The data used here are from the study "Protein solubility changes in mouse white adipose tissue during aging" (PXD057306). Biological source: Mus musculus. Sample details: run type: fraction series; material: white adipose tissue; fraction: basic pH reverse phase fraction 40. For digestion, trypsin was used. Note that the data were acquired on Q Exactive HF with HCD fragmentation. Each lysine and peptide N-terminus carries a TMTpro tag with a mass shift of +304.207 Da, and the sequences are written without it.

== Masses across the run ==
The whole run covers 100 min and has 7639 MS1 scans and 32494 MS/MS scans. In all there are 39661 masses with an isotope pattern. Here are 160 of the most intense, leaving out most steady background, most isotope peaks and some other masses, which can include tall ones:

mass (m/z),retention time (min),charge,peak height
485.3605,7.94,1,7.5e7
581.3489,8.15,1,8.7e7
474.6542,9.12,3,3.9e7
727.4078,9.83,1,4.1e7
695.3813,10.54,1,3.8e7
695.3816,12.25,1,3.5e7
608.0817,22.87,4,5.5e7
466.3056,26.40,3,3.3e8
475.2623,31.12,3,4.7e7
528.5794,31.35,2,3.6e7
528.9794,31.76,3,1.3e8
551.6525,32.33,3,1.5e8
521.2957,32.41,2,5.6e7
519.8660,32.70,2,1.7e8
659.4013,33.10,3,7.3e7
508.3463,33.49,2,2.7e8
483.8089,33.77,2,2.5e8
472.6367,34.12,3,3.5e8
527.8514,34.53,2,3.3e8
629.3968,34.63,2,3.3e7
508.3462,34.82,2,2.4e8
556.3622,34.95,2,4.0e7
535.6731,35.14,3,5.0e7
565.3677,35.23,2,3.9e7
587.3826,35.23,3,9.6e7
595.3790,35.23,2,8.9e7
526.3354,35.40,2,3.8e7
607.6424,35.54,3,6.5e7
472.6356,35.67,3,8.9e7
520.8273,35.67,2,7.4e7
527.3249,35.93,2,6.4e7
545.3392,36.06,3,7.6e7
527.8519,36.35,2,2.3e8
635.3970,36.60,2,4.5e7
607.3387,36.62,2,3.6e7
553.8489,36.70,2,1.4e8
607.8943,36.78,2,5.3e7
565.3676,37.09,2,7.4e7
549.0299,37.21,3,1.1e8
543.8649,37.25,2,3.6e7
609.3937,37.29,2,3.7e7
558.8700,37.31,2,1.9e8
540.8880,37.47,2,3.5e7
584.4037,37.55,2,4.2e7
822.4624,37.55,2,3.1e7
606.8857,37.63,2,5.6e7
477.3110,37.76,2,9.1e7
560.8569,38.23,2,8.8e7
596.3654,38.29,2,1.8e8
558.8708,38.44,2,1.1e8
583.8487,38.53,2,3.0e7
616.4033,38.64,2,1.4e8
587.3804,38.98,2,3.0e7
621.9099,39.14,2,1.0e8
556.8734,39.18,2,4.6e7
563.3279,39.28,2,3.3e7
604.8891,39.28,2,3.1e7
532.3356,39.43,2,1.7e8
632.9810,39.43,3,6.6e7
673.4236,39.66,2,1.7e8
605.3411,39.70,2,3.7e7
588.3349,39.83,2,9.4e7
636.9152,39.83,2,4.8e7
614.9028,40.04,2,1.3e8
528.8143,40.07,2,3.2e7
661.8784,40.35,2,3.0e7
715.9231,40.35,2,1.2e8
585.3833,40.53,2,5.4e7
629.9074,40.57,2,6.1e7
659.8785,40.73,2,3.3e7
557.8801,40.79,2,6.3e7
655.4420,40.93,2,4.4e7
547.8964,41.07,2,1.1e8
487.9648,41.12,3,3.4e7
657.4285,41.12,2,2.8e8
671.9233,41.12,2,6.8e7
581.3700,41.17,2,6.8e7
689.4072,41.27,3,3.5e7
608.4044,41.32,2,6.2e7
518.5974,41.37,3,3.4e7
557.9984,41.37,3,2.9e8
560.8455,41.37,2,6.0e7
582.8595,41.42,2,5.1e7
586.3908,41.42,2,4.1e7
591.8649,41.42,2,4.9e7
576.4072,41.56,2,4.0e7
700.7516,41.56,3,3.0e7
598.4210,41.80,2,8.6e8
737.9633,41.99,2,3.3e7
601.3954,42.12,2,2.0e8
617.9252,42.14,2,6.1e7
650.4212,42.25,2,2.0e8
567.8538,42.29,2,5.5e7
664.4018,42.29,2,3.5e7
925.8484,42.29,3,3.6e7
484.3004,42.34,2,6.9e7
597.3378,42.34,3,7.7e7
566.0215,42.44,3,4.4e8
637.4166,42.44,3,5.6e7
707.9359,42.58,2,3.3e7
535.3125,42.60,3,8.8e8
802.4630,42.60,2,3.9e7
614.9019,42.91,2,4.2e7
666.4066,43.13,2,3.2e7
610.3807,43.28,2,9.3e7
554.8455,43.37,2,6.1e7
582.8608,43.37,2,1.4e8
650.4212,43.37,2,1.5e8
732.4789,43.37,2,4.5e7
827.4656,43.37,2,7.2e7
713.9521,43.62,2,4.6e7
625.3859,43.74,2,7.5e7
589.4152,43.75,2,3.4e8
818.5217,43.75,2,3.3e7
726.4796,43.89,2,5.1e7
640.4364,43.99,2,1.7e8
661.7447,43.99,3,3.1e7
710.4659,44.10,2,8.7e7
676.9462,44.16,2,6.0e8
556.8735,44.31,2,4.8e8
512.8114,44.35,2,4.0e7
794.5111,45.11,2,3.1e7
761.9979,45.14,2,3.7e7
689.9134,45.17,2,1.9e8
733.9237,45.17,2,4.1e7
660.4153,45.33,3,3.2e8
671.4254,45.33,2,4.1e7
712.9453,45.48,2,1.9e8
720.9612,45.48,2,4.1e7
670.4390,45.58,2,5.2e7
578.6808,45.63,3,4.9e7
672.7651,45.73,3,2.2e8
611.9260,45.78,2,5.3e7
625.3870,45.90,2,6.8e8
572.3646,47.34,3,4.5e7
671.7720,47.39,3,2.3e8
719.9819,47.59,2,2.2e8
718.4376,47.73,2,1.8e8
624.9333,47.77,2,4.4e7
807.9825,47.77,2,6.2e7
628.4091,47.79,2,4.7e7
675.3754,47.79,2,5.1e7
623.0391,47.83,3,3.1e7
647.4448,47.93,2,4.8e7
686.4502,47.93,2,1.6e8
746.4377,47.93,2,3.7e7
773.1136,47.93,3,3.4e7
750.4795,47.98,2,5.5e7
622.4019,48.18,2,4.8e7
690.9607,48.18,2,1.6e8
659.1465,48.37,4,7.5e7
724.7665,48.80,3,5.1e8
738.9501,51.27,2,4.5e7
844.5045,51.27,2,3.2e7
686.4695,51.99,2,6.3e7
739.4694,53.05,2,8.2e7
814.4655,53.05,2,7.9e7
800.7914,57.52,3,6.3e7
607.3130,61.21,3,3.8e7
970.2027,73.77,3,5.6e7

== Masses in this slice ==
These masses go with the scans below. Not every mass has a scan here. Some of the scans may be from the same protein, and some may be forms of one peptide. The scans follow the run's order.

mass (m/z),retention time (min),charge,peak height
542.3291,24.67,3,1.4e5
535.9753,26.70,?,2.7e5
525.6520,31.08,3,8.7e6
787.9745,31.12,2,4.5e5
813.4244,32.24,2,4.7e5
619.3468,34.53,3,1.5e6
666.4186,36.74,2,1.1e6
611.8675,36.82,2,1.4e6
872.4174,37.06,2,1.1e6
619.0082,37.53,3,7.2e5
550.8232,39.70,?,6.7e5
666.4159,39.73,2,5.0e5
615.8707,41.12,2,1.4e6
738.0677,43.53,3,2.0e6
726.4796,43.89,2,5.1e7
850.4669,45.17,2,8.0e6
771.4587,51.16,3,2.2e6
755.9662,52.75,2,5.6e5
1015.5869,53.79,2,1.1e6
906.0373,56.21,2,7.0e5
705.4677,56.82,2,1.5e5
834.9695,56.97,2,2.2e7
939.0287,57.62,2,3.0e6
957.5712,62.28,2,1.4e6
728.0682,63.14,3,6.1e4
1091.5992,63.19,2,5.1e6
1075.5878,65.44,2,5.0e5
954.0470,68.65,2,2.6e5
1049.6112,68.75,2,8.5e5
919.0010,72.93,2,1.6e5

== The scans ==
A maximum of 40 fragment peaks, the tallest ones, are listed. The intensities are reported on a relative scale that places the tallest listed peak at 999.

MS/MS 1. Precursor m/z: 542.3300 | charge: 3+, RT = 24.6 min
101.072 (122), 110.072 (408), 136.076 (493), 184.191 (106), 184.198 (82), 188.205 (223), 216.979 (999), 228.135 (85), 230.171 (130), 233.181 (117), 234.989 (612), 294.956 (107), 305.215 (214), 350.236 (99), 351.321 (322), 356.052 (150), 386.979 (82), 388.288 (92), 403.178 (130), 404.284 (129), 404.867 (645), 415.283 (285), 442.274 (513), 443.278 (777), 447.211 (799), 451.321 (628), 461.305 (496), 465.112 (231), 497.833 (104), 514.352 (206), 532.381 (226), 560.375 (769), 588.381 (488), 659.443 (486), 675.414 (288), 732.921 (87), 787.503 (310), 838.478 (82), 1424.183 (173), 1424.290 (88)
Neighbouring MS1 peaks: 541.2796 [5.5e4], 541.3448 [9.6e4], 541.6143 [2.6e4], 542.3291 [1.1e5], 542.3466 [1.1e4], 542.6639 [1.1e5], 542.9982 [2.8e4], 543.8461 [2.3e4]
Call: VGVVQYSHK - 99%
Peak identities: y1 (451.321), y2 (588.381), y3 (675.414), y4 (838.478), b1 (404.284), b2 (461.305), b3 (560.375), b4 (659.443), b5 (787.503), a3 (532.381), imm(Q) (101.072), imm(H) (110.072), imm(Y) (136.076), cleaved tag (305.215)

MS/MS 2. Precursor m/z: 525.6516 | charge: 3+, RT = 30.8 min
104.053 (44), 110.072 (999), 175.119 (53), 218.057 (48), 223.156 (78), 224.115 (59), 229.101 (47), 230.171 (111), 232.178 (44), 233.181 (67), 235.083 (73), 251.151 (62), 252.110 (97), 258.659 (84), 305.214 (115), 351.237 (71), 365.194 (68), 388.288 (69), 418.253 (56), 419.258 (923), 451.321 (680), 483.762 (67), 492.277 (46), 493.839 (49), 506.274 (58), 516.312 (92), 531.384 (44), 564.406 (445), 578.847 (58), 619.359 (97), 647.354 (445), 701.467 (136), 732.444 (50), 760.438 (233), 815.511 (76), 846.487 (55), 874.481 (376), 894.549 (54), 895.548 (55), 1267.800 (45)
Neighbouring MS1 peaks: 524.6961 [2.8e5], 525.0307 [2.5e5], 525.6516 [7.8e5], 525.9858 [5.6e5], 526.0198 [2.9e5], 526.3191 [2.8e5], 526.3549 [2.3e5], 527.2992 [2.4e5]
Call: NPMLNHLK - 99%
Peak identities: y1 (451.321), y2 (564.406), y3 (701.467), y3 2+ (351.237), y4 (815.511), y7 2+ (578.847), b1 (419.258), b2 (516.312), b3 (647.354), b4 (760.438), b5 (874.481), b6 2+ (506.274), a3 (619.359), a4 (732.444), a5 (846.487), internal HL-CO (223.156), internal NH-CO (224.115), internal PM (229.101), internal HL (251.151), internal NH (252.110), internal LNH (365.194), imm(M) (104.053), imm(H) (110.072), cleaved tag (305.214)

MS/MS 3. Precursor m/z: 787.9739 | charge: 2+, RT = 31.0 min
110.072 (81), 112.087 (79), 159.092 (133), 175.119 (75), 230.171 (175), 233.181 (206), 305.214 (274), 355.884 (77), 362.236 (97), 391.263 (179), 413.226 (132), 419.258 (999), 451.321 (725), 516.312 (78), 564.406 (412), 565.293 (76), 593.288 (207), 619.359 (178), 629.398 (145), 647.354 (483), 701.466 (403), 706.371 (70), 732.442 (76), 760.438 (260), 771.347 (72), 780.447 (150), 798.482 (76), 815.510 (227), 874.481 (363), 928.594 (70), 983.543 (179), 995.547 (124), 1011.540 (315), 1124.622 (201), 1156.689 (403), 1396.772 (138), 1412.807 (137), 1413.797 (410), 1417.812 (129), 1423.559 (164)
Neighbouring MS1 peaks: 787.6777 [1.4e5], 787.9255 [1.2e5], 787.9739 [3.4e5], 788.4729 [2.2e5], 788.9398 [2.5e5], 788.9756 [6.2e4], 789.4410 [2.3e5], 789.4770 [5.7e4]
Same neutral mass as scan 2, in a different charge state and at about the same time. Recurring here: scan 2's b2, b3, b4, b5, y1, y2, y3 and y4.
Call: NPMLNHLK - 99%
Peak identities: y1 (451.321), y2 (564.406), y3 (701.466), y4 (815.510), y5 (928.594), y7 (1156.689), b1 (419.258), b2 (516.312), b3 (647.354), b4 (760.438), b5 (874.481), b6 (1011.540), b7 (1124.622), y4-NH3 (798.482), a1 (391.263), a3 (619.359), a4 (732.442), a6 (983.543), internal PMLNH (593.288), internal PMLNHL (706.371), imm(H) (110.072), cleaved tag (305.214)

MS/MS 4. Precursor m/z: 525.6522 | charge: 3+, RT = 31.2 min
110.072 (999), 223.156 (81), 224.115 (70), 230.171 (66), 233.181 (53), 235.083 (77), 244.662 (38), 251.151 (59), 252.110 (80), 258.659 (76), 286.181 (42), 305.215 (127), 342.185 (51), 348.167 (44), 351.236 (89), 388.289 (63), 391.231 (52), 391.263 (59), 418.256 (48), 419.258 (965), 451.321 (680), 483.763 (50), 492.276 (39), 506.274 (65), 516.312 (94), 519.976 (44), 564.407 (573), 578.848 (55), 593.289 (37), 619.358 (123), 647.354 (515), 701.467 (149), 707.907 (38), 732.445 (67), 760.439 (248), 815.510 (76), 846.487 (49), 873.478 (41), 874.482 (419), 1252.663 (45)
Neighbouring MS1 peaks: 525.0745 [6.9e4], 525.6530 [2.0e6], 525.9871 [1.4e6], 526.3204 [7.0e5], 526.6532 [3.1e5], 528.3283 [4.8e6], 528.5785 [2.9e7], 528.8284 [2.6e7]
Same neutral mass as scan 3, at another charge and at about the same time. The peaks in common include that scan's b2, b3, b4, b5, y1, y2, y3 and y4.
Call: NPMLNHLK - 99%
Peak identities: y1 (451.321), y2 (564.407), y3 (701.467), y3 2+ (351.236), y4 (815.510), y7 2+ (578.848), b1 (419.258), b2 (516.312), b3 (647.354), b4 (760.439), b5 (874.482), b6 2+ (506.274), a1 (391.263), a3 (619.358), a4 (732.445), a5 (846.487), p-NH3 3+ (519.976), internal HL-CO (223.156), internal NH-CO (224.115), internal HL (251.151), internal NH (252.110), internal PML (342.185), internal PMLNH (593.289), imm(H) (110.072), cleaved tag (305.215)

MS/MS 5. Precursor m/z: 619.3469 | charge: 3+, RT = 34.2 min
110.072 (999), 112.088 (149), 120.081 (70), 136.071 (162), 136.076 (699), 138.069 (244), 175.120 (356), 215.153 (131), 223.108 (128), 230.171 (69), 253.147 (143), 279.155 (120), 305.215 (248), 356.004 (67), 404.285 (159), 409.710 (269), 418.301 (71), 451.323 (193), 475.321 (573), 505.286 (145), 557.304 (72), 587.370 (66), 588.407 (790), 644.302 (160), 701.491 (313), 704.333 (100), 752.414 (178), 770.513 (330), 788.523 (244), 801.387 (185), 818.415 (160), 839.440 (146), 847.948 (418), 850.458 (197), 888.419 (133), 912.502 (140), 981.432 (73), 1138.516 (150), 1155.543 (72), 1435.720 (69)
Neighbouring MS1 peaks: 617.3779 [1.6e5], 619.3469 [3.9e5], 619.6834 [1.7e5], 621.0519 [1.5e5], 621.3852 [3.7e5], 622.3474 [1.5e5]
Call: VALLSYSPSESSRR - 99%
Peak identities: y1 (175.120), y4 (505.286), y4 2+ (253.147), y7 (818.415), y7 2+ (409.710), y10 (1155.543), b1 (404.285), b2 (475.321), b3 (588.407), b4 (701.491), b5 (788.523), y6-NH3 (704.333), y7-NH3 (801.387), y8-NH3 (888.419), y10-NH3 (1138.516), y13-NH3 (1435.720), b5-H2O (770.513), internal PSESSR (644.302), imm(R-NH3) (112.088), imm(Y) (136.076), cleaved tag (305.215)

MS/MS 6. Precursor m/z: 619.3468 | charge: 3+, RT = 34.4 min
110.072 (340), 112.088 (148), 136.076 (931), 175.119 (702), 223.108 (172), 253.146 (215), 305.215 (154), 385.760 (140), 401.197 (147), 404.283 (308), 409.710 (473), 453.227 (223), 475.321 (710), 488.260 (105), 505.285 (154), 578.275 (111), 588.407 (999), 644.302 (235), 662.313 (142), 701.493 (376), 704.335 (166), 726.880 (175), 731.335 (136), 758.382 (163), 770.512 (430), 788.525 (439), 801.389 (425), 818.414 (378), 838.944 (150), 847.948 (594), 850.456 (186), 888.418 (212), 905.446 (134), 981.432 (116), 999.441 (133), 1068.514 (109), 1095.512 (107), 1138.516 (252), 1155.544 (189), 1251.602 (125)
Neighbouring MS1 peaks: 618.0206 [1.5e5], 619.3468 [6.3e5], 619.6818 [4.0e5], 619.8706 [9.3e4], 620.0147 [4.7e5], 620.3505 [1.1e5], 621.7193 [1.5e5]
Same precursor as scan 5 and at about the same time. Recurring here: scan 5's b4, b5, y1, y4, y4 2+, y7, y7 2+ and y10.
Call: VALLSYSPSESSRR - 99%
Peak identities: y1 (175.119), y4 (505.285), y4 2+ (253.146), y7 (818.414), y7 2+ (409.710), y8 (905.446), y8 2+ (453.227), y9 (1068.514), y10 (1155.544), y10 2+ (578.275), y13 2+ (726.880), b1 (404.283), b2 (475.321), b3 (588.407), b4 (701.493), b5 (788.525), y4-NH3 (488.260), y6-NH3 (704.335), y7-NH3 (801.389), y7-NH3 2+ (401.197), y8-NH3 (888.418), y10-NH3 (1138.516), y11-NH3 (1251.602), b5-H2O (770.512), internal PSESSR (644.302), imm(R-NH3) (112.088), imm(Y) (136.076), cleaved tag (305.215)

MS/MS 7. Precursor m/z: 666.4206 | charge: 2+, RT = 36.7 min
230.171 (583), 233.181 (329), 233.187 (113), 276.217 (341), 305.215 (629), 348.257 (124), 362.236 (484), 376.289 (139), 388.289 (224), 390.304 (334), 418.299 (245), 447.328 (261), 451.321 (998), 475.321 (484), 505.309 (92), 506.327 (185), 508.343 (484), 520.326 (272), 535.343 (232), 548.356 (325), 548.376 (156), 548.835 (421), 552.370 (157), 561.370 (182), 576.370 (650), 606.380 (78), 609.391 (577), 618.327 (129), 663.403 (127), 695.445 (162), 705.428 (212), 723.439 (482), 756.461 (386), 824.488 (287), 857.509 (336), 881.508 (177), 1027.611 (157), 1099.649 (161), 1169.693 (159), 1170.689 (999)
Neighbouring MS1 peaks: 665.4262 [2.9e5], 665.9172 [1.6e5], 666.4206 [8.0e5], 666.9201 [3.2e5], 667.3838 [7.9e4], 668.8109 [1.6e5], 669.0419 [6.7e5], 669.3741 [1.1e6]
Call: GLTFTGK - 90%
Peak identities: y1 (451.321), y2 (508.343), y3 (609.391), y4 (756.461), y5 (857.509), b1 (362.236), b2 (475.321), b3 (576.370), b4 (723.439), b5 (824.488), b6 (881.508), b4-H2O (705.428), a2 (447.328), a3 (548.376), a4 (695.445), cleaved tag (305.215)

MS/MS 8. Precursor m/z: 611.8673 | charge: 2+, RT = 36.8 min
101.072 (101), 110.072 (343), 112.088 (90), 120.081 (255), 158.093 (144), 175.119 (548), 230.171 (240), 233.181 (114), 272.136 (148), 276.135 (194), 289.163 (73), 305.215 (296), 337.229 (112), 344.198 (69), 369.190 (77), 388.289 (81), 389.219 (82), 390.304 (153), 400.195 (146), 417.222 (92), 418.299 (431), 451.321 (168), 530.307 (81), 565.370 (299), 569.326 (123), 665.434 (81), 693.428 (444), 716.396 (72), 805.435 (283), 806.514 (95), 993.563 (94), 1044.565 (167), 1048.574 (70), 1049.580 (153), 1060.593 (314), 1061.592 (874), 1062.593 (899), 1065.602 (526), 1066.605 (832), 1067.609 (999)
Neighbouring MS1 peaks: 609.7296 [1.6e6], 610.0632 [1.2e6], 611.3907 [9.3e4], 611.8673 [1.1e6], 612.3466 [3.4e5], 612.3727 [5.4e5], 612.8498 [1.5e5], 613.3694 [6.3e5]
Call: LFQIQNR - 99%
Peak identities: y1 (175.119), y2 (289.163), y3 (417.222), y4 (530.307), y6 (805.435), b1 (418.299), b2 (565.370), b3 (693.428), b4 (806.514), y1-NH3 (158.093), y2-NH3 (272.136), y3-NH3 (400.195), a1 (390.304), a3 (665.434), internal FQI (389.219), imm(Q) (101.072), imm(R-NH3) (112.088), imm(F) (120.081), cleaved tag (305.215)

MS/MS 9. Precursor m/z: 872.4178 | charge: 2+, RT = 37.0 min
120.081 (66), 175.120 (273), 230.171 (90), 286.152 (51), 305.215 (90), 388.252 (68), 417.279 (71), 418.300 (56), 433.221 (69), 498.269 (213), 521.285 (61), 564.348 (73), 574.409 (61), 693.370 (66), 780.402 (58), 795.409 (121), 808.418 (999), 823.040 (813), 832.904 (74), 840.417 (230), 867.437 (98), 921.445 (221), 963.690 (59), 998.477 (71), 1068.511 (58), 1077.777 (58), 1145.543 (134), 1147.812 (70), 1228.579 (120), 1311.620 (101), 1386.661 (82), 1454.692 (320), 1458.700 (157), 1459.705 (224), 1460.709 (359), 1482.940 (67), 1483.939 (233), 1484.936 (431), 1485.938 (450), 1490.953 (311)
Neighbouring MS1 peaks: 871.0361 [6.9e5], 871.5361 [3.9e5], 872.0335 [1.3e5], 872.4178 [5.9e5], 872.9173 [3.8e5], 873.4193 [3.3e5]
Call: M(ox)M(ox)FMSSATAFQR - 90%
Peak identities: y1 (175.120), y4 (521.285), y6 (693.370), y7 (780.402), y8 (867.437), y9 (998.477), y10 (1145.543), y2-NH3 (286.152), y3-NH3 (433.221), y11-CH4SO (1228.579), p-CH4SO 2+ (840.417), imm(F) (120.081), cleaved tag (305.215)

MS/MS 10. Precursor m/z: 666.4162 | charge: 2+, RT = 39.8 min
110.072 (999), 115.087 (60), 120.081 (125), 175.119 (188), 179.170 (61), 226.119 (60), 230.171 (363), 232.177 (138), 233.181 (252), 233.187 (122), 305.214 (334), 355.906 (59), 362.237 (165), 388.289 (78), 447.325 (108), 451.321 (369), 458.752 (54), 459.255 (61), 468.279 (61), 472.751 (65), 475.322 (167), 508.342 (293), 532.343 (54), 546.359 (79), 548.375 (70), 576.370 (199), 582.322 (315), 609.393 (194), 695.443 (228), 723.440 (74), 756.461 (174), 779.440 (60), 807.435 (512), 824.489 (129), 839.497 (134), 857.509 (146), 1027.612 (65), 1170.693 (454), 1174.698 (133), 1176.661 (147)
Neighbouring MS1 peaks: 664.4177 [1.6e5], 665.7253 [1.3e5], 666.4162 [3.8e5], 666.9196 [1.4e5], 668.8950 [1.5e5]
Same precursor as scan 7, but 3 min later. Recurring here: scan 7's b3, b4, b5, y1, y2, y3, y4 and y5.
Call: GLTFTGK - 99%
Peak identities: y1 (451.321), y2 (508.342), y3 (609.393), y4 (756.461), y5 (857.509), b1 (362.237), b2 (475.322), b3 (576.370), b4 (723.440), b5 (824.489), y5-H2O (839.497), a2 (447.325), a3 (548.375), a4 (695.443), imm(F) (120.081), cleaved tag (305.214)

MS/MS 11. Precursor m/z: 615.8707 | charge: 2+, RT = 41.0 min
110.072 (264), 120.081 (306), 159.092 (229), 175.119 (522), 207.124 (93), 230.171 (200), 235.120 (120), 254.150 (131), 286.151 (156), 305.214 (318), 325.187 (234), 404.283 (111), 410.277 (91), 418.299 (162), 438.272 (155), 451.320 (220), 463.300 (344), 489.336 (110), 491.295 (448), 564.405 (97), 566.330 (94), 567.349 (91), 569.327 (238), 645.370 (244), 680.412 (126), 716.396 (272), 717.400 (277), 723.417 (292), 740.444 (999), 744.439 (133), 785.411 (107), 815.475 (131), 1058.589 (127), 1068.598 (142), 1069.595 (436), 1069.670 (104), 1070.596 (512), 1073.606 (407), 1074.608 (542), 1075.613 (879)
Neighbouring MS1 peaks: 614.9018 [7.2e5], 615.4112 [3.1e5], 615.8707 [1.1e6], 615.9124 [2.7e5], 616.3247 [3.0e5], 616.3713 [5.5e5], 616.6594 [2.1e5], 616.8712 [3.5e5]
Call: WPGVALQR - 99%
Peak identities: y1 (175.119), y7 (740.444), b1 (491.295), b3 (645.370), b4 (744.439), b5 (815.475), y2-NH3 (286.151), y7-NH3 (723.417), a1 (463.300), internal PGV (254.150), internal PGVA (325.187), internal PGVAL (438.272), internal PGVALQ (566.330), imm(W) (159.092), cleaved tag (305.214)

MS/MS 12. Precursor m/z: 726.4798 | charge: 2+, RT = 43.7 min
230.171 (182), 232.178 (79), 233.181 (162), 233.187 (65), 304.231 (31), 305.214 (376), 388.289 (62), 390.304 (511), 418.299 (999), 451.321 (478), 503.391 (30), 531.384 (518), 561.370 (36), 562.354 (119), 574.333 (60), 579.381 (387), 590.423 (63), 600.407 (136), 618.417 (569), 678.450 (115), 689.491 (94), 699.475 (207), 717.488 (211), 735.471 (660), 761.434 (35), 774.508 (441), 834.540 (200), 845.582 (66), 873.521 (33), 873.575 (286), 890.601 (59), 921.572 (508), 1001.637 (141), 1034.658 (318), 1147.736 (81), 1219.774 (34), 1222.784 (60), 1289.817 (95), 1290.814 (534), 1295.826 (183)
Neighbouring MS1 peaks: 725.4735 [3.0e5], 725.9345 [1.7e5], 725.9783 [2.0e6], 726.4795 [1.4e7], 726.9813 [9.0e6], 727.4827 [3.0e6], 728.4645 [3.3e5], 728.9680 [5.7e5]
Call: IISVGVQK - 99%
Peak identities: y1 (451.321), y2 (579.381), y3 (678.450), y4 (735.471), y5 (834.540), y6 (921.572), y7 (1034.658), b1 (418.299), b2 (531.384), b3 (618.417), b4 (717.488), b5 (774.508), b6 (873.575), b7 (1001.637), y2-H2O (561.370), y2-NH3 (562.354), b3-H2O (600.407), b4-H2O (699.475), a1 (390.304), a2 (503.391), a3 (590.423), a4 (689.491), a6 (845.582), cleaved tag (305.214)

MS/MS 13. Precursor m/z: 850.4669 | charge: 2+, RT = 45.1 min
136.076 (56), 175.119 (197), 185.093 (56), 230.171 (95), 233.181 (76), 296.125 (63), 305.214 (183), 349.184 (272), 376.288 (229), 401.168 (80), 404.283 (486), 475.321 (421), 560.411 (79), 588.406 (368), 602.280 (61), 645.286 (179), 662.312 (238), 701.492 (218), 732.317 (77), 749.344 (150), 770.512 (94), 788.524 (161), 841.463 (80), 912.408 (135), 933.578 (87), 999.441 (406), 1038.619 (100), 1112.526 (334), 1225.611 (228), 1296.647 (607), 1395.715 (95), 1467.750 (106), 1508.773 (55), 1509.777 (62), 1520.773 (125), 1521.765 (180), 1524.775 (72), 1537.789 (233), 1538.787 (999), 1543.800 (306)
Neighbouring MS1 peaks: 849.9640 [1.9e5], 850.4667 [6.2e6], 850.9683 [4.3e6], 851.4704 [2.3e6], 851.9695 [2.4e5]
Relative to scan 6, this peptide measures about 156.10 Da lighter. Recurring here: scan 6's b1, b2, b3, b4, b5 and y1. Moved by the same mass: that scan's y4 to 349.184 (y3 here), y7 to 662.312 (y6 here), y8 to 749.344 (y7 here), y9 to 912.408 (y8 here), y10 to 999.441 (y9 here).
Call: VALLSYSPSESSR - 99%
Peak identities: y1 (175.119), y3 (349.184), y6 (662.312), y7 (749.344), y8 (912.408), y9 (999.441), y10 (1112.526), y11 (1225.611), y12 (1296.647), b1 (404.283), b2 (475.321), b3 (588.406), b4 (701.492), b5 (788.524), b7 (1038.619), y6-NH3 (645.286), y7-NH3 (732.317), b5-H2O (770.512), b6-H2O (933.578), a1 (376.288), a3 (560.411), p-H2O 2+ (841.463), internal SP (185.093), internal SPSE (401.168), imm(Y) (136.076), cleaved tag (305.214)

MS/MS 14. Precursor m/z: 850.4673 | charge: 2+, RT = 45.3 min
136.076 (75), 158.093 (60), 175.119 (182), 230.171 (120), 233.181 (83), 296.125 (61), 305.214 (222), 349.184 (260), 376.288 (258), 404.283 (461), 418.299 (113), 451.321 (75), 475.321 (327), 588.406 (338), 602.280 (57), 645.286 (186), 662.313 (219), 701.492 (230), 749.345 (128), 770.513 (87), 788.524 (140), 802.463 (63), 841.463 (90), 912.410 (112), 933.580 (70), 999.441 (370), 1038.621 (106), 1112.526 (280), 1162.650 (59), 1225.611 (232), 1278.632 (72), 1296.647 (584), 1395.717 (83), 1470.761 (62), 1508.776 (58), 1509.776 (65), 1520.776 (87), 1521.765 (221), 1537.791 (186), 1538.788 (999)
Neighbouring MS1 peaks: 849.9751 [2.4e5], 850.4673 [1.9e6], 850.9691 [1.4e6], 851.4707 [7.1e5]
The same precursor as scan 13 and at about the same time. Shared peaks include that scan's y3, y6, y7, y8, y9, y10, y11 and y12.
Call: VALLSYSPSESSR - 99%
Peak identities: y1 (175.119), y3 (349.184), y6 (662.313), y7 (749.345), y8 (912.410), y9 (999.441), y10 (1112.526), y11 (1225.611), y12 (1296.647), b1 (404.283), b2 (475.321), b3 (588.406), b4 (701.492), b5 (788.524), b7 (1038.621), y1-NH3 (158.093), y6-NH3 (645.286), y12-H2O (1278.632), b5-H2O (770.513), b6-H2O (933.580), a1 (376.288), p-H2O 2+ (841.463), imm(Y) (136.076), cleaved tag (305.214)

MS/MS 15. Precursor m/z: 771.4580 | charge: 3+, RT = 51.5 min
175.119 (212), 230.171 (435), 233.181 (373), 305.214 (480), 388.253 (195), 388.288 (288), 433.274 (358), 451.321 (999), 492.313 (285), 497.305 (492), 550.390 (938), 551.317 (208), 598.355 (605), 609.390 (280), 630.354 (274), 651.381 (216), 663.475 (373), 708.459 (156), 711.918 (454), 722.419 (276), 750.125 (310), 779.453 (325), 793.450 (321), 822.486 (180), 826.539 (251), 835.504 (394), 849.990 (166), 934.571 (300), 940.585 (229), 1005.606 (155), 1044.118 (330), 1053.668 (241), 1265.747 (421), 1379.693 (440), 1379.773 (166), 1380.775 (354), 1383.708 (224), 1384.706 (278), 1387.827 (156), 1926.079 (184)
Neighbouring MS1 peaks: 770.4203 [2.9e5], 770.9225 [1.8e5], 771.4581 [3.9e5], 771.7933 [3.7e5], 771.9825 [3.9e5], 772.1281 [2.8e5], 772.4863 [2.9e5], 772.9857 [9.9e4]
Call: M(ox)YKPDLNYIVK - 99%
Peak identities: y1 (451.321), y2 (550.390), y3 (663.475), y4 (826.539), y5 (940.585), y6 (1053.668), y8 (1265.747), b5 2+ (630.354), b2-CH4SO (551.317), p-CH4SO 3+ (750.125), cleaved tag (305.214)
Probable co-eluting peptide: QFAALVASK (2+, m/z 771.98): y3 (609.390), b3 (651.381), y4 (708.459), b4 (722.419), b5 (835.504), b6 (934.571), b7 (1005.606)

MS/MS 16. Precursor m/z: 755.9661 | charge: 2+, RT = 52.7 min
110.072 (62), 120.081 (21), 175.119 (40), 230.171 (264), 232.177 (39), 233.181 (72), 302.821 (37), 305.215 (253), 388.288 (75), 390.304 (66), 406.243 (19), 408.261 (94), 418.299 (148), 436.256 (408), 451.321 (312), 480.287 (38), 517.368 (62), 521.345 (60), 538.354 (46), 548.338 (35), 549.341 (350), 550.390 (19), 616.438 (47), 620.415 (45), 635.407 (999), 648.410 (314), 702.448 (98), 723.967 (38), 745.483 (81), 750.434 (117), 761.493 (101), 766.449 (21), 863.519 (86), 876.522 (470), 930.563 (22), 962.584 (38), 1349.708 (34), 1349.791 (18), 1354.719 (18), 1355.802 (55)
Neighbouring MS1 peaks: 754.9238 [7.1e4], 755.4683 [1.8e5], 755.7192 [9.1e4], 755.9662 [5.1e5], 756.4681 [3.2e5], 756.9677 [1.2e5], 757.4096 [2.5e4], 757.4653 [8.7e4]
Call: MLVLDPSK - 99%
Peak identities: y1 (451.321), y2 (538.354), y3 (635.407), y4 (750.434), y5 (863.519), y6 (962.584), b1 (436.256), b2 (549.341), b3 (648.410), b4 (761.493), b5 (876.522), a1 (408.261), a2 (521.345), a3 (620.415), cleaved tag (305.215)

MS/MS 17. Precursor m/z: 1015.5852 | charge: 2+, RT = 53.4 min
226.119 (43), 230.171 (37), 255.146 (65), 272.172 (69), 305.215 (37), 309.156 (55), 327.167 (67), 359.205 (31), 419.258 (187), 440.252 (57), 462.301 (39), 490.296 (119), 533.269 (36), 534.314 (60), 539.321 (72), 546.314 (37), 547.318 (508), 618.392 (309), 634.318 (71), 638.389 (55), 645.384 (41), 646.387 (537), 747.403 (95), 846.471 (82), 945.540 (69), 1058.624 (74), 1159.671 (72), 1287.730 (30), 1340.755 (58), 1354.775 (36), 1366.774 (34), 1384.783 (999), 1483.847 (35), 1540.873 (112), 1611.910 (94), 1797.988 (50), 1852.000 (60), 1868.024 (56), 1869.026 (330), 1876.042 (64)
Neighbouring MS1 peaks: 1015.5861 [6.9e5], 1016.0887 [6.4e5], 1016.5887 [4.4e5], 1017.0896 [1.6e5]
Call: NAGVPQTLVVITSSSPR - 99%
Peak identities: y2 (272.172), y3 (359.205), y5 (533.269), y6 (634.318), y7 (747.403), y8 (846.471), y9 (945.540), y10 (1058.624), y11 (1159.671), y12 (1287.730), y13 (1384.783), y14 (1483.847), y15 (1540.873), y16 (1611.910), b1 (419.258), b2 (490.296), b3 (547.318), b4 (646.387), y2-NH3 (255.146), y13-H2O (1366.774), a2 (462.301), a4 (618.392), internal PQ (226.119), internal PQT-H2O (309.156), internal PQT (327.167), internal PQTL (440.252), internal PQTLV (539.321), internal PQTLVV (638.389), cleaved tag (305.215)

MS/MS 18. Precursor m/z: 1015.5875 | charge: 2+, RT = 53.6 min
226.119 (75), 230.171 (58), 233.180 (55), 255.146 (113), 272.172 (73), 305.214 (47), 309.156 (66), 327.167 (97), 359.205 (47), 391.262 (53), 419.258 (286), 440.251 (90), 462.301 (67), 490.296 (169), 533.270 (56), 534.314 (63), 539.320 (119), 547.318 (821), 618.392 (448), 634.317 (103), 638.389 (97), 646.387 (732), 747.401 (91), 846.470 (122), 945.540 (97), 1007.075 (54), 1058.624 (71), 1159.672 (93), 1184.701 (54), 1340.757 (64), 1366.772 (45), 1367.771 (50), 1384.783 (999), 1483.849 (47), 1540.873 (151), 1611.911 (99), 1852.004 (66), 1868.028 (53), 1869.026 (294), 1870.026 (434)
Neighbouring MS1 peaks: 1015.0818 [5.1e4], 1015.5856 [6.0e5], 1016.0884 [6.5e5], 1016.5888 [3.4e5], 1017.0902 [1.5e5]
The same precursor as scan 17 and at about the same time. The peaks in common include scan 17's y8, y9, y10, y11, y13, y14, y15 and y16.
Call: NAGVPQTLVVITSSSPR - 99%
Peak identities: y2 (272.172), y3 (359.205), y5 (533.270), y6 (634.317), y7 (747.401), y8 (846.470), y9 (945.540), y10 (1058.624), y11 (1159.672), y13 (1384.783), y14 (1483.849), y15 (1540.873), y16 (1611.911), b1 (419.258), b2 (490.296), b3 (547.318), b4 (646.387), b9 (1184.701), y2-NH3 (255.146), y13-H2O (1366.772), a1 (391.262), a2 (462.301), a4 (618.392), p-NH3 2+ (1007.075), internal PQ (226.119), internal PQT-H2O (309.156), internal PQT (327.167), internal PQTL (440.251), internal PQTLV (539.320), internal PQTLVV (638.389), cleaved tag (305.214), y13-H2O 13C (1367.771)

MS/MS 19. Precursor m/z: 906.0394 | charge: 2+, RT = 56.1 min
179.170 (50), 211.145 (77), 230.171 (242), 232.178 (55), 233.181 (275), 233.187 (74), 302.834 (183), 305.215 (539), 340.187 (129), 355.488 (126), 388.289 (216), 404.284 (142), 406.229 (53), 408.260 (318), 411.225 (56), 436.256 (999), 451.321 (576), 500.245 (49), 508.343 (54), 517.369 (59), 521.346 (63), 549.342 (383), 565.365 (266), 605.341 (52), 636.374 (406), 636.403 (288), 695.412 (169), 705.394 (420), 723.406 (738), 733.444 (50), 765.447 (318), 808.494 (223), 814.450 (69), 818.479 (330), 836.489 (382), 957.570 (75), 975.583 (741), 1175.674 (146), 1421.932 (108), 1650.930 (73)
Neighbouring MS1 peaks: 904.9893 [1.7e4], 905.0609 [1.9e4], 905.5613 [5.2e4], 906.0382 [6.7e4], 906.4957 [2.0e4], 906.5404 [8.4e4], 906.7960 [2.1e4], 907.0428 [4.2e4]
Call: MISSLPIEANK - 99%
Peak identities: y1 (451.321), y2 (565.365), y3 (636.403), y4 (765.447), y6 (975.583), b1 (436.256), b2 (549.342), b3 (636.374), b4 (723.406), b5 (836.489), b8 (1175.674), y6-H2O (957.570), b4-H2O (705.394), b5-H2O (818.479), a1 (408.260), a2 (521.346), a4 (695.412), a5 (808.494), internal LP (211.145), internal PIE (340.187), internal PIEA (411.225), cleaved tag (305.215)

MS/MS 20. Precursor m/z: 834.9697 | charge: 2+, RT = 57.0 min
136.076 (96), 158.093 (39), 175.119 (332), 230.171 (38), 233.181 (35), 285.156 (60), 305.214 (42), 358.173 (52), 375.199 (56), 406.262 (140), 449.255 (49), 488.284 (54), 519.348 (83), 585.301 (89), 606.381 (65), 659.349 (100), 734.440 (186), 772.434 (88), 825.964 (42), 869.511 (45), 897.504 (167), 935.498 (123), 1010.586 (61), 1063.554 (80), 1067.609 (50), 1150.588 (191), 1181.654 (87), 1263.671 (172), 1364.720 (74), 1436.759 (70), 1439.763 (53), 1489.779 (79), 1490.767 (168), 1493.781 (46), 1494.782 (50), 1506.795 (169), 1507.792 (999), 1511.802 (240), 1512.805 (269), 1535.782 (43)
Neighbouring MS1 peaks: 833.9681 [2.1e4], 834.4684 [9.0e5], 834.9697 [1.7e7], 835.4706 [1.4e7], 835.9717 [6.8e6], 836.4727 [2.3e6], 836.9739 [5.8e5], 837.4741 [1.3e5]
Call: TLSQYLGNIAER - 99%
Peak identities: y1 (175.119), y3 (375.199), y4 (488.284), y6 (659.349), y7 (772.434), y8 (935.498), y9 (1063.554), y10 (1150.588), y11 (1263.671), b1 (406.262), b2 (519.348), b3 (606.381), b4 (734.440), b5 (897.504), b6 (1010.586), b7 (1067.609), b8 (1181.654), y1-NH3 (158.093), y3-NH3 (358.173), y5-NH3 (585.301), a5 (869.511), p-H2O 2+ (825.964), internal LGN (285.156), imm(Y) (136.076), cleaved tag (305.214)

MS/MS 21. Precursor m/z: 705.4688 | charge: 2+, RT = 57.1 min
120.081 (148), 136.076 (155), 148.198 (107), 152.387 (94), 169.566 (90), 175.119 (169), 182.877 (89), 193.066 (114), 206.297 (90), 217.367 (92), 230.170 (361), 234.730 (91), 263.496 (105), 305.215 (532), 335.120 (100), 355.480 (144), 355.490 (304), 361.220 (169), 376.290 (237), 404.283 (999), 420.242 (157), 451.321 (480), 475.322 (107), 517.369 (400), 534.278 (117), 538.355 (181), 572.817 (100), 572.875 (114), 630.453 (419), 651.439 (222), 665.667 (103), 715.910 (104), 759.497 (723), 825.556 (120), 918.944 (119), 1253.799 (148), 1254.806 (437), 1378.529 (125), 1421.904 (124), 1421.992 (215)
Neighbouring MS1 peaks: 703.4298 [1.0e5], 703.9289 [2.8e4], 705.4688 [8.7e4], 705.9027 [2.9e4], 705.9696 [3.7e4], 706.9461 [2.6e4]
Call: VILELSK - 98%
Peak identities: y1 (451.321), y2 (538.355), y3 (651.439), b1 (404.283), b2 (517.369), b3 (630.453), b4 (759.497), a1 (376.290), cleaved tag (305.215)

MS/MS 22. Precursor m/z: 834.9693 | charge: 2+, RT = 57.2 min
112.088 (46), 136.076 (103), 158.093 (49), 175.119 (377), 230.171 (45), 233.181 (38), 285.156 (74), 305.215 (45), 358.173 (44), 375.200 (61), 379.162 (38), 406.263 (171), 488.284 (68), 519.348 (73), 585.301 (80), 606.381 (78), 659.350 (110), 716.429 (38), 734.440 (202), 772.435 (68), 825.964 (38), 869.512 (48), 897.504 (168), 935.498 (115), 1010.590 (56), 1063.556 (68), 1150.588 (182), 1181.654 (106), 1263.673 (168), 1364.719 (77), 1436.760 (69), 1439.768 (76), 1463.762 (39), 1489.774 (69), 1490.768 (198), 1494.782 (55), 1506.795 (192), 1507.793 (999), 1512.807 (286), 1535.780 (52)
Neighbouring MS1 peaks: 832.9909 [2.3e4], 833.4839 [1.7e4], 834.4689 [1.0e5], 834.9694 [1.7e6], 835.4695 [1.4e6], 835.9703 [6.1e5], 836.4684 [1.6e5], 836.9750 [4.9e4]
Same precursor as scan 20 and at about the same time. Recurring here: scan 20's y3, y4, y6, y7, y8, y9, y10 and y11.
Call: TLSQYLGNIAER - 99%
Peak identities: y1 (175.119), y3 (375.200), y4 (488.284), y6 (659.350), y7 (772.435), y8 (935.498), y9 (1063.556), y10 (1150.588), y11 (1263.673), b1 (406.263), b2 (519.348), b3 (606.381), b4 (734.440), b5 (897.504), b6 (1010.590), b8 (1181.654), y1-NH3 (158.093), y3-NH3 (358.173), y5-NH3 (585.301), b4-H2O (716.429), a5 (869.512), p-H2O 2+ (825.964), internal LGN (285.156), internal SQY (379.162), imm(R-NH3) (112.088), imm(Y) (136.076), cleaved tag (305.215)

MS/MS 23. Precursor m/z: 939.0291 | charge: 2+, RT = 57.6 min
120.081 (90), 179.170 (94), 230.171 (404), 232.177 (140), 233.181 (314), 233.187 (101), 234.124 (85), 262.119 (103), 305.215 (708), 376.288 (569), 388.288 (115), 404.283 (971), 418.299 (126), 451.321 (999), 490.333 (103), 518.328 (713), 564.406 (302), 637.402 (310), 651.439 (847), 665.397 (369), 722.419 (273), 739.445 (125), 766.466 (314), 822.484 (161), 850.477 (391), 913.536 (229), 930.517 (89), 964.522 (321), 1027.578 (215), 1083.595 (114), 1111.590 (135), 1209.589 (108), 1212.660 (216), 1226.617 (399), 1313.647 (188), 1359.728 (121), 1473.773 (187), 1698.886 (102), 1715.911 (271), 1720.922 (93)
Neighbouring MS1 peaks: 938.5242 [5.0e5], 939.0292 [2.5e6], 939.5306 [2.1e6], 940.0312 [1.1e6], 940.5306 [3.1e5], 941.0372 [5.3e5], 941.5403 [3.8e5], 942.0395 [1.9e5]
Call: VNFGQNFDSLK - 99%
Peak identities: y1 (451.321), y2 (564.406), y3 (651.439), y4 (766.466), y5 (913.536), y6 (1027.578), y8 (1212.660), y9 (1359.728), y10 (1473.773), b1 (404.283), b2 (518.328), b3 (665.397), b4 (722.419), b5 (850.477), b6 (964.522), b7 (1111.590), b8 (1226.617), b9 (1313.647), b8-NH3 (1209.589), a1 (376.288), a2 (490.333), a3 (637.402), a5 (822.484), a7 (1083.595), p-NH3 2+ (930.517), internal NF-CO (234.124), internal NF (262.119), imm(F) (120.081), cleaved tag (305.215)

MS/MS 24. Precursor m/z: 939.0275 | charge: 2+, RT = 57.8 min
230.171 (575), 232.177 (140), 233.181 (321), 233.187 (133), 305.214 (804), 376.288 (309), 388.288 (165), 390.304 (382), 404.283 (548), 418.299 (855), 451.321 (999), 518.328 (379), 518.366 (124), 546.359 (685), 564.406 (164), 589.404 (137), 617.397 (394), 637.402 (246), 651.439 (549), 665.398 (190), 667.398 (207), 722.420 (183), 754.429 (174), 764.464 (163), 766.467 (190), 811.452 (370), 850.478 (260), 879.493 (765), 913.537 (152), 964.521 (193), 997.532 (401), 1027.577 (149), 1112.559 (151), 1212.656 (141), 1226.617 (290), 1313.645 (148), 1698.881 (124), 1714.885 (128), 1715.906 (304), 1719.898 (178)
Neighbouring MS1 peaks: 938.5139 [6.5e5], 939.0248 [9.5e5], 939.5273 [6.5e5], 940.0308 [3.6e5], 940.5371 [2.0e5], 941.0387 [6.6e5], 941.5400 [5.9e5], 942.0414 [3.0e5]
Same precursor as scan 23 and at about the same time. Recurring here: scan 23's b9, y1, y2, y3, y4, y5, y6 and y8.
Call: VNFGQNFDSLK - 99%
Peak identities: y1 (451.321), y2 (564.406), y3 (651.439), y4 (766.467), y5 (913.537), y6 (1027.577), y8 (1212.656), b1 (404.283), b2 (518.328), b3 (665.398), b4 (722.420), b5 (850.478), b6 (964.521), b8 (1226.617), b9 (1313.645), a1 (376.288), a3 (637.402), cleaved tag (305.214)

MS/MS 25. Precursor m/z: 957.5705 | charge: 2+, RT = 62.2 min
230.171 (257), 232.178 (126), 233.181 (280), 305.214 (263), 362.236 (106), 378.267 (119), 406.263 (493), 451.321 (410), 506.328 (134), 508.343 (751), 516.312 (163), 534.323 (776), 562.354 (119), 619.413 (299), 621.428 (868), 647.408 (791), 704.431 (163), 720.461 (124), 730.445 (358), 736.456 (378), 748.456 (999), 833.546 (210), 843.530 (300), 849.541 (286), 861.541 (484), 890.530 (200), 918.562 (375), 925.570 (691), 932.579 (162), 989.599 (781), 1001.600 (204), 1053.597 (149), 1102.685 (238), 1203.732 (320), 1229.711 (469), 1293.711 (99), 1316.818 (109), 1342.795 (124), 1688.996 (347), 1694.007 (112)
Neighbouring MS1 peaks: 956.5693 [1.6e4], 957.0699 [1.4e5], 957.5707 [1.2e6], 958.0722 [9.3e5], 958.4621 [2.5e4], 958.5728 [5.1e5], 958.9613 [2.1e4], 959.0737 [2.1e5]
Call: TQLTIGM(ox)LDLGK - 99%
Peak identities: y1 (451.321), y2 (508.343), y3 (621.428), y4 (736.456), y5 (849.541), y7 (1053.597), b1 (406.263), b2 (534.323), b3 (647.408), b4 (748.456), b5 (861.541), b6 (918.562), b9 (1293.711), y6-CH4SO (932.579), y7-CH4SO (989.599), y8-CH4SO (1102.685), y9-CH4SO (1203.732), y10-CH4SO (1316.818), b2-H2O (516.312), b4-H2O (730.445), b5-H2O (843.530), b7-CH4SO (1001.600), b9-CH4SO (1229.711), b10-CH4SO (1342.795), a1 (378.267), a2 (506.328), a3 (619.413), a4 (720.461), a5 (833.546), p-CH4SO 2+ (925.570), cleaved tag (305.214)

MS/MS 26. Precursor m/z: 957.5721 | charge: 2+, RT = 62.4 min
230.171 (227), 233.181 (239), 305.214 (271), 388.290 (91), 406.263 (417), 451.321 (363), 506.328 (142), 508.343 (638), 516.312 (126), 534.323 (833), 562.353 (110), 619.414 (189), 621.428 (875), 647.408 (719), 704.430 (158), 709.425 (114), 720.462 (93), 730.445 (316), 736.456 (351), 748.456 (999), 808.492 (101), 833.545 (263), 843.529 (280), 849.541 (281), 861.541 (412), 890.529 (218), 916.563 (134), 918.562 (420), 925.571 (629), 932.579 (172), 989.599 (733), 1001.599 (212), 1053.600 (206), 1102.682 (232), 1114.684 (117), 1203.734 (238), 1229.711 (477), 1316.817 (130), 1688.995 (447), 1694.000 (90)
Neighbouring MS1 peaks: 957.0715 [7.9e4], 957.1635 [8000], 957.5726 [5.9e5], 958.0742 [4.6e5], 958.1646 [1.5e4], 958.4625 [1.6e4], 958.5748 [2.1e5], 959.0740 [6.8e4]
Same precursor as scan 25 and at about the same time. Shared peaks include scan 25's b5, b6, y1, y2, y3, y4, y5 and y7.
Call: TQLTIGM(ox)LDLGK - 99%
Peak identities: y1 (451.321), y2 (508.343), y3 (621.428), y4 (736.456), y5 (849.541), y7 (1053.600), b1 (406.263), b2 (534.323), b3 (647.408), b4 (748.456), b5 (861.541), b6 (918.562), y6-CH4SO (932.579), y7-CH4SO (989.599), y8-CH4SO (1102.682), y9-CH4SO (1203.734), y10-CH4SO (1316.817), b2-H2O (516.312), b4-H2O (730.445), b5-H2O (843.529), b7-CH4SO (1001.599), b8-CH4SO (1114.684), b9-CH4SO (1229.711), a2 (506.328), a3 (619.414), a4 (720.462), a5 (833.545), p-CH4SO 2+ (925.571), cleaved tag (305.214)

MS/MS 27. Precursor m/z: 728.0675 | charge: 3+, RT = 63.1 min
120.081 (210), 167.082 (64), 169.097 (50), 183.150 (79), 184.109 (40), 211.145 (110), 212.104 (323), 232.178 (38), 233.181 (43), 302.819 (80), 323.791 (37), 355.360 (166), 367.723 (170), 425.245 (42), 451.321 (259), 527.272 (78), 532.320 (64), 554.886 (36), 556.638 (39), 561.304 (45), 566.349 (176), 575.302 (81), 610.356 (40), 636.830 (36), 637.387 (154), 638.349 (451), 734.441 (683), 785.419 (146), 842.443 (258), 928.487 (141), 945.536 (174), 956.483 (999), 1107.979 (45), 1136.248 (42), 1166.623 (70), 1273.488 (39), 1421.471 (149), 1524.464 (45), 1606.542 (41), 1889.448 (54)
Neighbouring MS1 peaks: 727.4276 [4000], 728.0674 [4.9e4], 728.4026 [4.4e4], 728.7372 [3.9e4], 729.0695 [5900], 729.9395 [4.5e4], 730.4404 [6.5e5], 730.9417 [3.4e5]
Call: EGFFGNPLAPNPADK - 99%
Peak identities: y1 (451.321), y2 (566.349), y3 (637.387), y4 (734.441), y4 2+ (367.723), y6 (945.536), b3 (638.349), b4 (785.419), b5 (842.443), b6 (956.483), b8 (1166.623), a3 (610.356), a6 (928.487), internal AP (169.097), internal PL-CO (183.150), internal NP-CO (184.109), internal PL (211.145), internal NP (212.104), imm(F) (120.081)

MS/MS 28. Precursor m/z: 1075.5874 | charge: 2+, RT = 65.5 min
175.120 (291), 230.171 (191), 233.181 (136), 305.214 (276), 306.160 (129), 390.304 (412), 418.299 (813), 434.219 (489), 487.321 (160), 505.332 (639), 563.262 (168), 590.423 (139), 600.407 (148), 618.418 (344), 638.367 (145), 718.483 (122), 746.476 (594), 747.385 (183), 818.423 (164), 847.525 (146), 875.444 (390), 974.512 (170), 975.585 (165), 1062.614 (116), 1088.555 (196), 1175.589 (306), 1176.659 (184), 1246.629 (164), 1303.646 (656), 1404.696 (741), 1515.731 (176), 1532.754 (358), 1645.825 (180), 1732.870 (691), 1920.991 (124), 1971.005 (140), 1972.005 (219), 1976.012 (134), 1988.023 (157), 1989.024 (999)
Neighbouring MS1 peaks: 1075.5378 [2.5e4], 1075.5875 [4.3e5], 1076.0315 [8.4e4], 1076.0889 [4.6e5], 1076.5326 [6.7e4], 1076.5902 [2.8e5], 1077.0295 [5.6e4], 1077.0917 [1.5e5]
Call: LSLQTGASNVGAAIEQMR - 99%
Peak identities: y1 (175.120), y2 (306.160), y3 (434.219), y4 (563.262), y6 (747.385), y7 (818.423), y8 (875.444), y9 (974.512), y10 (1088.555), y11 (1175.589), y12 (1246.629), y13 (1303.646), y14 (1404.696), y15 (1532.754), y16 (1645.825), y17 (1732.870), b1 (418.299), b2 (505.332), b3 (618.418), b4 (746.476), b5 (847.525), b7 (975.585), b8 (1062.614), b9 (1176.659), y15-NH3 (1515.731), b2-H2O (487.321), b3-H2O (600.407), a1 (390.304), a3 (590.423), a4 (718.483), cleaved tag (305.214)

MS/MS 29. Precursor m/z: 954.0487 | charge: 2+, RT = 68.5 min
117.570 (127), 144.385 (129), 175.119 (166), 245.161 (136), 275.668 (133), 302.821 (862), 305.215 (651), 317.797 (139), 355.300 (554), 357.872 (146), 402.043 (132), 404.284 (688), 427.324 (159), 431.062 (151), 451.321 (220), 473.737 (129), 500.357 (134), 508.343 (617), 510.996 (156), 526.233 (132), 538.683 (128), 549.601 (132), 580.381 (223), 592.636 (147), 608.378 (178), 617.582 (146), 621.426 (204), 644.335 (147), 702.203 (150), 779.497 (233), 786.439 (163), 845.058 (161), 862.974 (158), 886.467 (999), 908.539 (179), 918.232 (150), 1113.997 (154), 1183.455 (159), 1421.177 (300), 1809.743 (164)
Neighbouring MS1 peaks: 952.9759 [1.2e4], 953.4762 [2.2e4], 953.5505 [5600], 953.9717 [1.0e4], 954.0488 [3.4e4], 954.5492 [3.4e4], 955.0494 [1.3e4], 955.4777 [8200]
Call: VGFYDIEGTLGK - 99%
Peak identities: y1 (451.321), y2 (508.343), y3 (621.426), y5 (779.497), y6 (908.539), b1 (404.284), b3 (608.378), b5 (886.467), a3 (580.381), cleaved tag (305.215)

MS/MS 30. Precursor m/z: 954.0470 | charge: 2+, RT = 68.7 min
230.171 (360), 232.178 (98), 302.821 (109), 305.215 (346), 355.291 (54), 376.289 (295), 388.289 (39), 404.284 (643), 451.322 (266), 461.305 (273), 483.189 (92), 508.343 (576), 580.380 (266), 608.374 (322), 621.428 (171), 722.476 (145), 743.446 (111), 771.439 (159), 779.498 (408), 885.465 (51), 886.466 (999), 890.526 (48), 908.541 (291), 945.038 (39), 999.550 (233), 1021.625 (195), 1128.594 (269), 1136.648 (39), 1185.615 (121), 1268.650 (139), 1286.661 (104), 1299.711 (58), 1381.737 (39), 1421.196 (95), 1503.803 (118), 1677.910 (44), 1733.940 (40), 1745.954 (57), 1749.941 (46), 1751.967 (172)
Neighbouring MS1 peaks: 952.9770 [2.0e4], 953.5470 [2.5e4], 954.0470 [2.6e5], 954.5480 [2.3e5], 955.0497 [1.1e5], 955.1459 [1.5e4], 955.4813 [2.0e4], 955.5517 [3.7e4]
The same precursor as scan 29 and at about the same time. Shared peaks include that scan's b1, b3, b5, y1, y2, y3, y5 and y6.
Call: VGFYDIEGTLGK - 99%
Peak identities: y1 (451.322), y2 (508.343), y3 (621.428), y4 (722.476), y5 (779.498), y6 (908.541), y7 (1021.625), y8 (1136.648), y9 (1299.711), y11 (1503.803), b1 (404.284), b2 (461.305), b3 (608.374), b4 (771.439), b5 (886.466), b6 (999.550), b7 (1128.594), b8 (1185.615), b9 (1286.661), y6-H2O (890.526), b9-H2O (1268.650), b10-H2O (1381.737), a1 (376.289), a3 (580.380), a4 (743.446), p-H2O 2+ (945.038), internal GFYD (483.189), cleaved tag (305.215)

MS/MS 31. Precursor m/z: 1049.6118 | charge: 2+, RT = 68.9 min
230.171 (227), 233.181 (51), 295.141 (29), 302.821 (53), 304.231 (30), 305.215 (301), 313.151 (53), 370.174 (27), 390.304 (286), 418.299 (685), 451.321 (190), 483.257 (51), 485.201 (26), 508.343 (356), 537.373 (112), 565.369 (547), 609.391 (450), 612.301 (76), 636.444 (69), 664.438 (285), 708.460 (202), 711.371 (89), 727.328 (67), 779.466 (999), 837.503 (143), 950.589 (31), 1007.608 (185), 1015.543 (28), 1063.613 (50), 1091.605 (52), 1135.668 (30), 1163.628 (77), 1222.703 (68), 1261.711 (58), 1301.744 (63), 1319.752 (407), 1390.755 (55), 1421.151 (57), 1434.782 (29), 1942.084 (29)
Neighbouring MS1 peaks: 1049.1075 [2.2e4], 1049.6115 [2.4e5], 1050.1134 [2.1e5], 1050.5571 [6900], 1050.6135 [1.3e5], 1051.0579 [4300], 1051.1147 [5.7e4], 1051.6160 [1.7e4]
Call: LFVDPSQGLEVTGK - 99%
Peak identities: y1 (451.321), y2 (508.343), y3 (609.391), y4 (708.460), y5 (837.503), y6 (950.589), y7 (1007.608), y8 (1135.668), y9 (1222.703), y10 (1319.752), y11 (1434.782), b1 (418.299), b2 (565.369), b3 (664.438), b4 (779.466), b7 (1091.605), b9 (1261.711), b10 (1390.755), y10-H2O (1301.744), a1 (390.304), a2 (537.373), a3 (636.444), a7 (1063.613), internal PSQ-H2O (295.141), internal PSQ (313.151), internal PSQG (370.174), internal PSQGL (483.257), internal PSQGLE (612.301), cleaved tag (305.215)

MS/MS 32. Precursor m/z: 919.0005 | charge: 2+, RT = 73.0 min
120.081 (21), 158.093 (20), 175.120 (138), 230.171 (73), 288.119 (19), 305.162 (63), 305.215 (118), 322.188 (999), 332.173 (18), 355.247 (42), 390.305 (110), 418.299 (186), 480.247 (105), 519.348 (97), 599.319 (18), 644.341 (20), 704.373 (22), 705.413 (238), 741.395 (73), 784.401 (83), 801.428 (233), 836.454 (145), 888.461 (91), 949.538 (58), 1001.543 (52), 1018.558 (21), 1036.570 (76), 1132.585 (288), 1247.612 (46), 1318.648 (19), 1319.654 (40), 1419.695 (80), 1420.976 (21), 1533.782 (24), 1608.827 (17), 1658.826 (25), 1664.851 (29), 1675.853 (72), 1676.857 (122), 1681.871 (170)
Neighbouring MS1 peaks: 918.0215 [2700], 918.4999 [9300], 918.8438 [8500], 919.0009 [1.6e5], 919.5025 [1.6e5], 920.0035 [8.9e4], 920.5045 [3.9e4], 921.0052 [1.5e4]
Call: LTADMISPPLGDFR - 99%
Peak identities: y1 (175.120), y2 (322.188), y6 (704.373), y7 (801.428), y8 (888.461), y9 (1001.543), y10 (1132.585), y11 (1247.612), y12 (1318.648), y13 (1419.695), b1 (418.299), b2 (519.348), b4 (705.413), b5 (836.454), b6 (949.538), b7 (1036.570), y1-NH3 (158.093), y2-NH3 (305.162), y7-NH3 (784.401), b7-H2O (1018.558), a1 (390.305), internal TAD (288.119), internal PPLGD (480.247), imm(F) (120.081), cleaved tag (305.215)

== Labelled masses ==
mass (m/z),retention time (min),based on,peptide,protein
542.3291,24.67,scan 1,VGVVQYSHK,Col6a5
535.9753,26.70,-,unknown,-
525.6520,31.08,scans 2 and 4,NPMLNHLK,Col6a5 (or a close relative)
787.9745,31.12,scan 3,NPMLNHLK,Col6a5 (or a close relative)
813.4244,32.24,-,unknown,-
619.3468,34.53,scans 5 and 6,VALLSYSPSESSRR,Col6a5
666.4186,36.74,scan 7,GLTFTGK,Col6a5
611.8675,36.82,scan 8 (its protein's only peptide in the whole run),LFQIQNR,Rigi (rests on one peptide)
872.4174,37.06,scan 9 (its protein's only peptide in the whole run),M(ox)M(ox)FMSSATAFQR,Mgst1 (rests on one peptide)
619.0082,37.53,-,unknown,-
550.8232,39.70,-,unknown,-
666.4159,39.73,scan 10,GLTFTGK,Col6a5
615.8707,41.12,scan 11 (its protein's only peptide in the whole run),WPGVALQR,Lgals12 (rests on one peptide)
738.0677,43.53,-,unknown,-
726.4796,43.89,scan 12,IISVGVQK,Col6a5 (or a close relative)
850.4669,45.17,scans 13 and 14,VALLSYSPSESSR,Col6a5
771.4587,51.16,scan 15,M(ox)YKPDLNYIVK,Col6a5
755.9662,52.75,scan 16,MLVLDPSK,Sik2
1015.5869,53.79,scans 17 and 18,NAGVPQTLVVITSSSPR,Col6a5
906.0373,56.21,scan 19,MISSLPIEANK,Col6a5 (or a close relative)
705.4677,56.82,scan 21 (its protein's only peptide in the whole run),VILELSK,Abca6 (rests on one peptide)
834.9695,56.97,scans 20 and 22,TLSQYLGNIAER,Col6a5
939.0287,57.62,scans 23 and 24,VNFGQNFDSLK,Col6a5
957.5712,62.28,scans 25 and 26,TQLTIGM(ox)LDLGK,Col6a5
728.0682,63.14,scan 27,EGFFGNPLAPNPADK,Lamc1
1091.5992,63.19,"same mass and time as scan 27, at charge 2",EGFFGNPLAPNPADK,Lamc1
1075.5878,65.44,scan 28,LSLQTGASNVGAAIEQMR,Col6a5
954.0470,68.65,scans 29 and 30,VGFYDIEGTLGK,Sik2
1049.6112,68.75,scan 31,LFVDPSQGLEVTGK,Itih4
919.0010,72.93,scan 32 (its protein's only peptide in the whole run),LTADMISPPLGDFR,Cdc42ep1 (rests on one peptide)

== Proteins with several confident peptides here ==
- Scans 1, 2, 3, 4, 5, 6, 7, 10, 12, 13, 14, 15, 17, 18, 19, 20, 22, 23, 24, 25, 26 and 28: 13 peptides of Collagen alpha-5(VI) chain (Col6a5, A6H584). These scans cover residues 56-66, 91-98, 164-171, 337-354, 513-521, 549-555, 628-638, 1136-1152, 1393-1416, 2041-2054 and 2174-2184 of its 2640 residues. 3 of the peptides could also come from a close relative.
- Scans 16, 29 and 30: 2 peptides of Serine/threonine-protein kinase SIK2 (Sik2, Q8CFH6). These scans cover residues 17-28 and 251-258 of its 931 residues.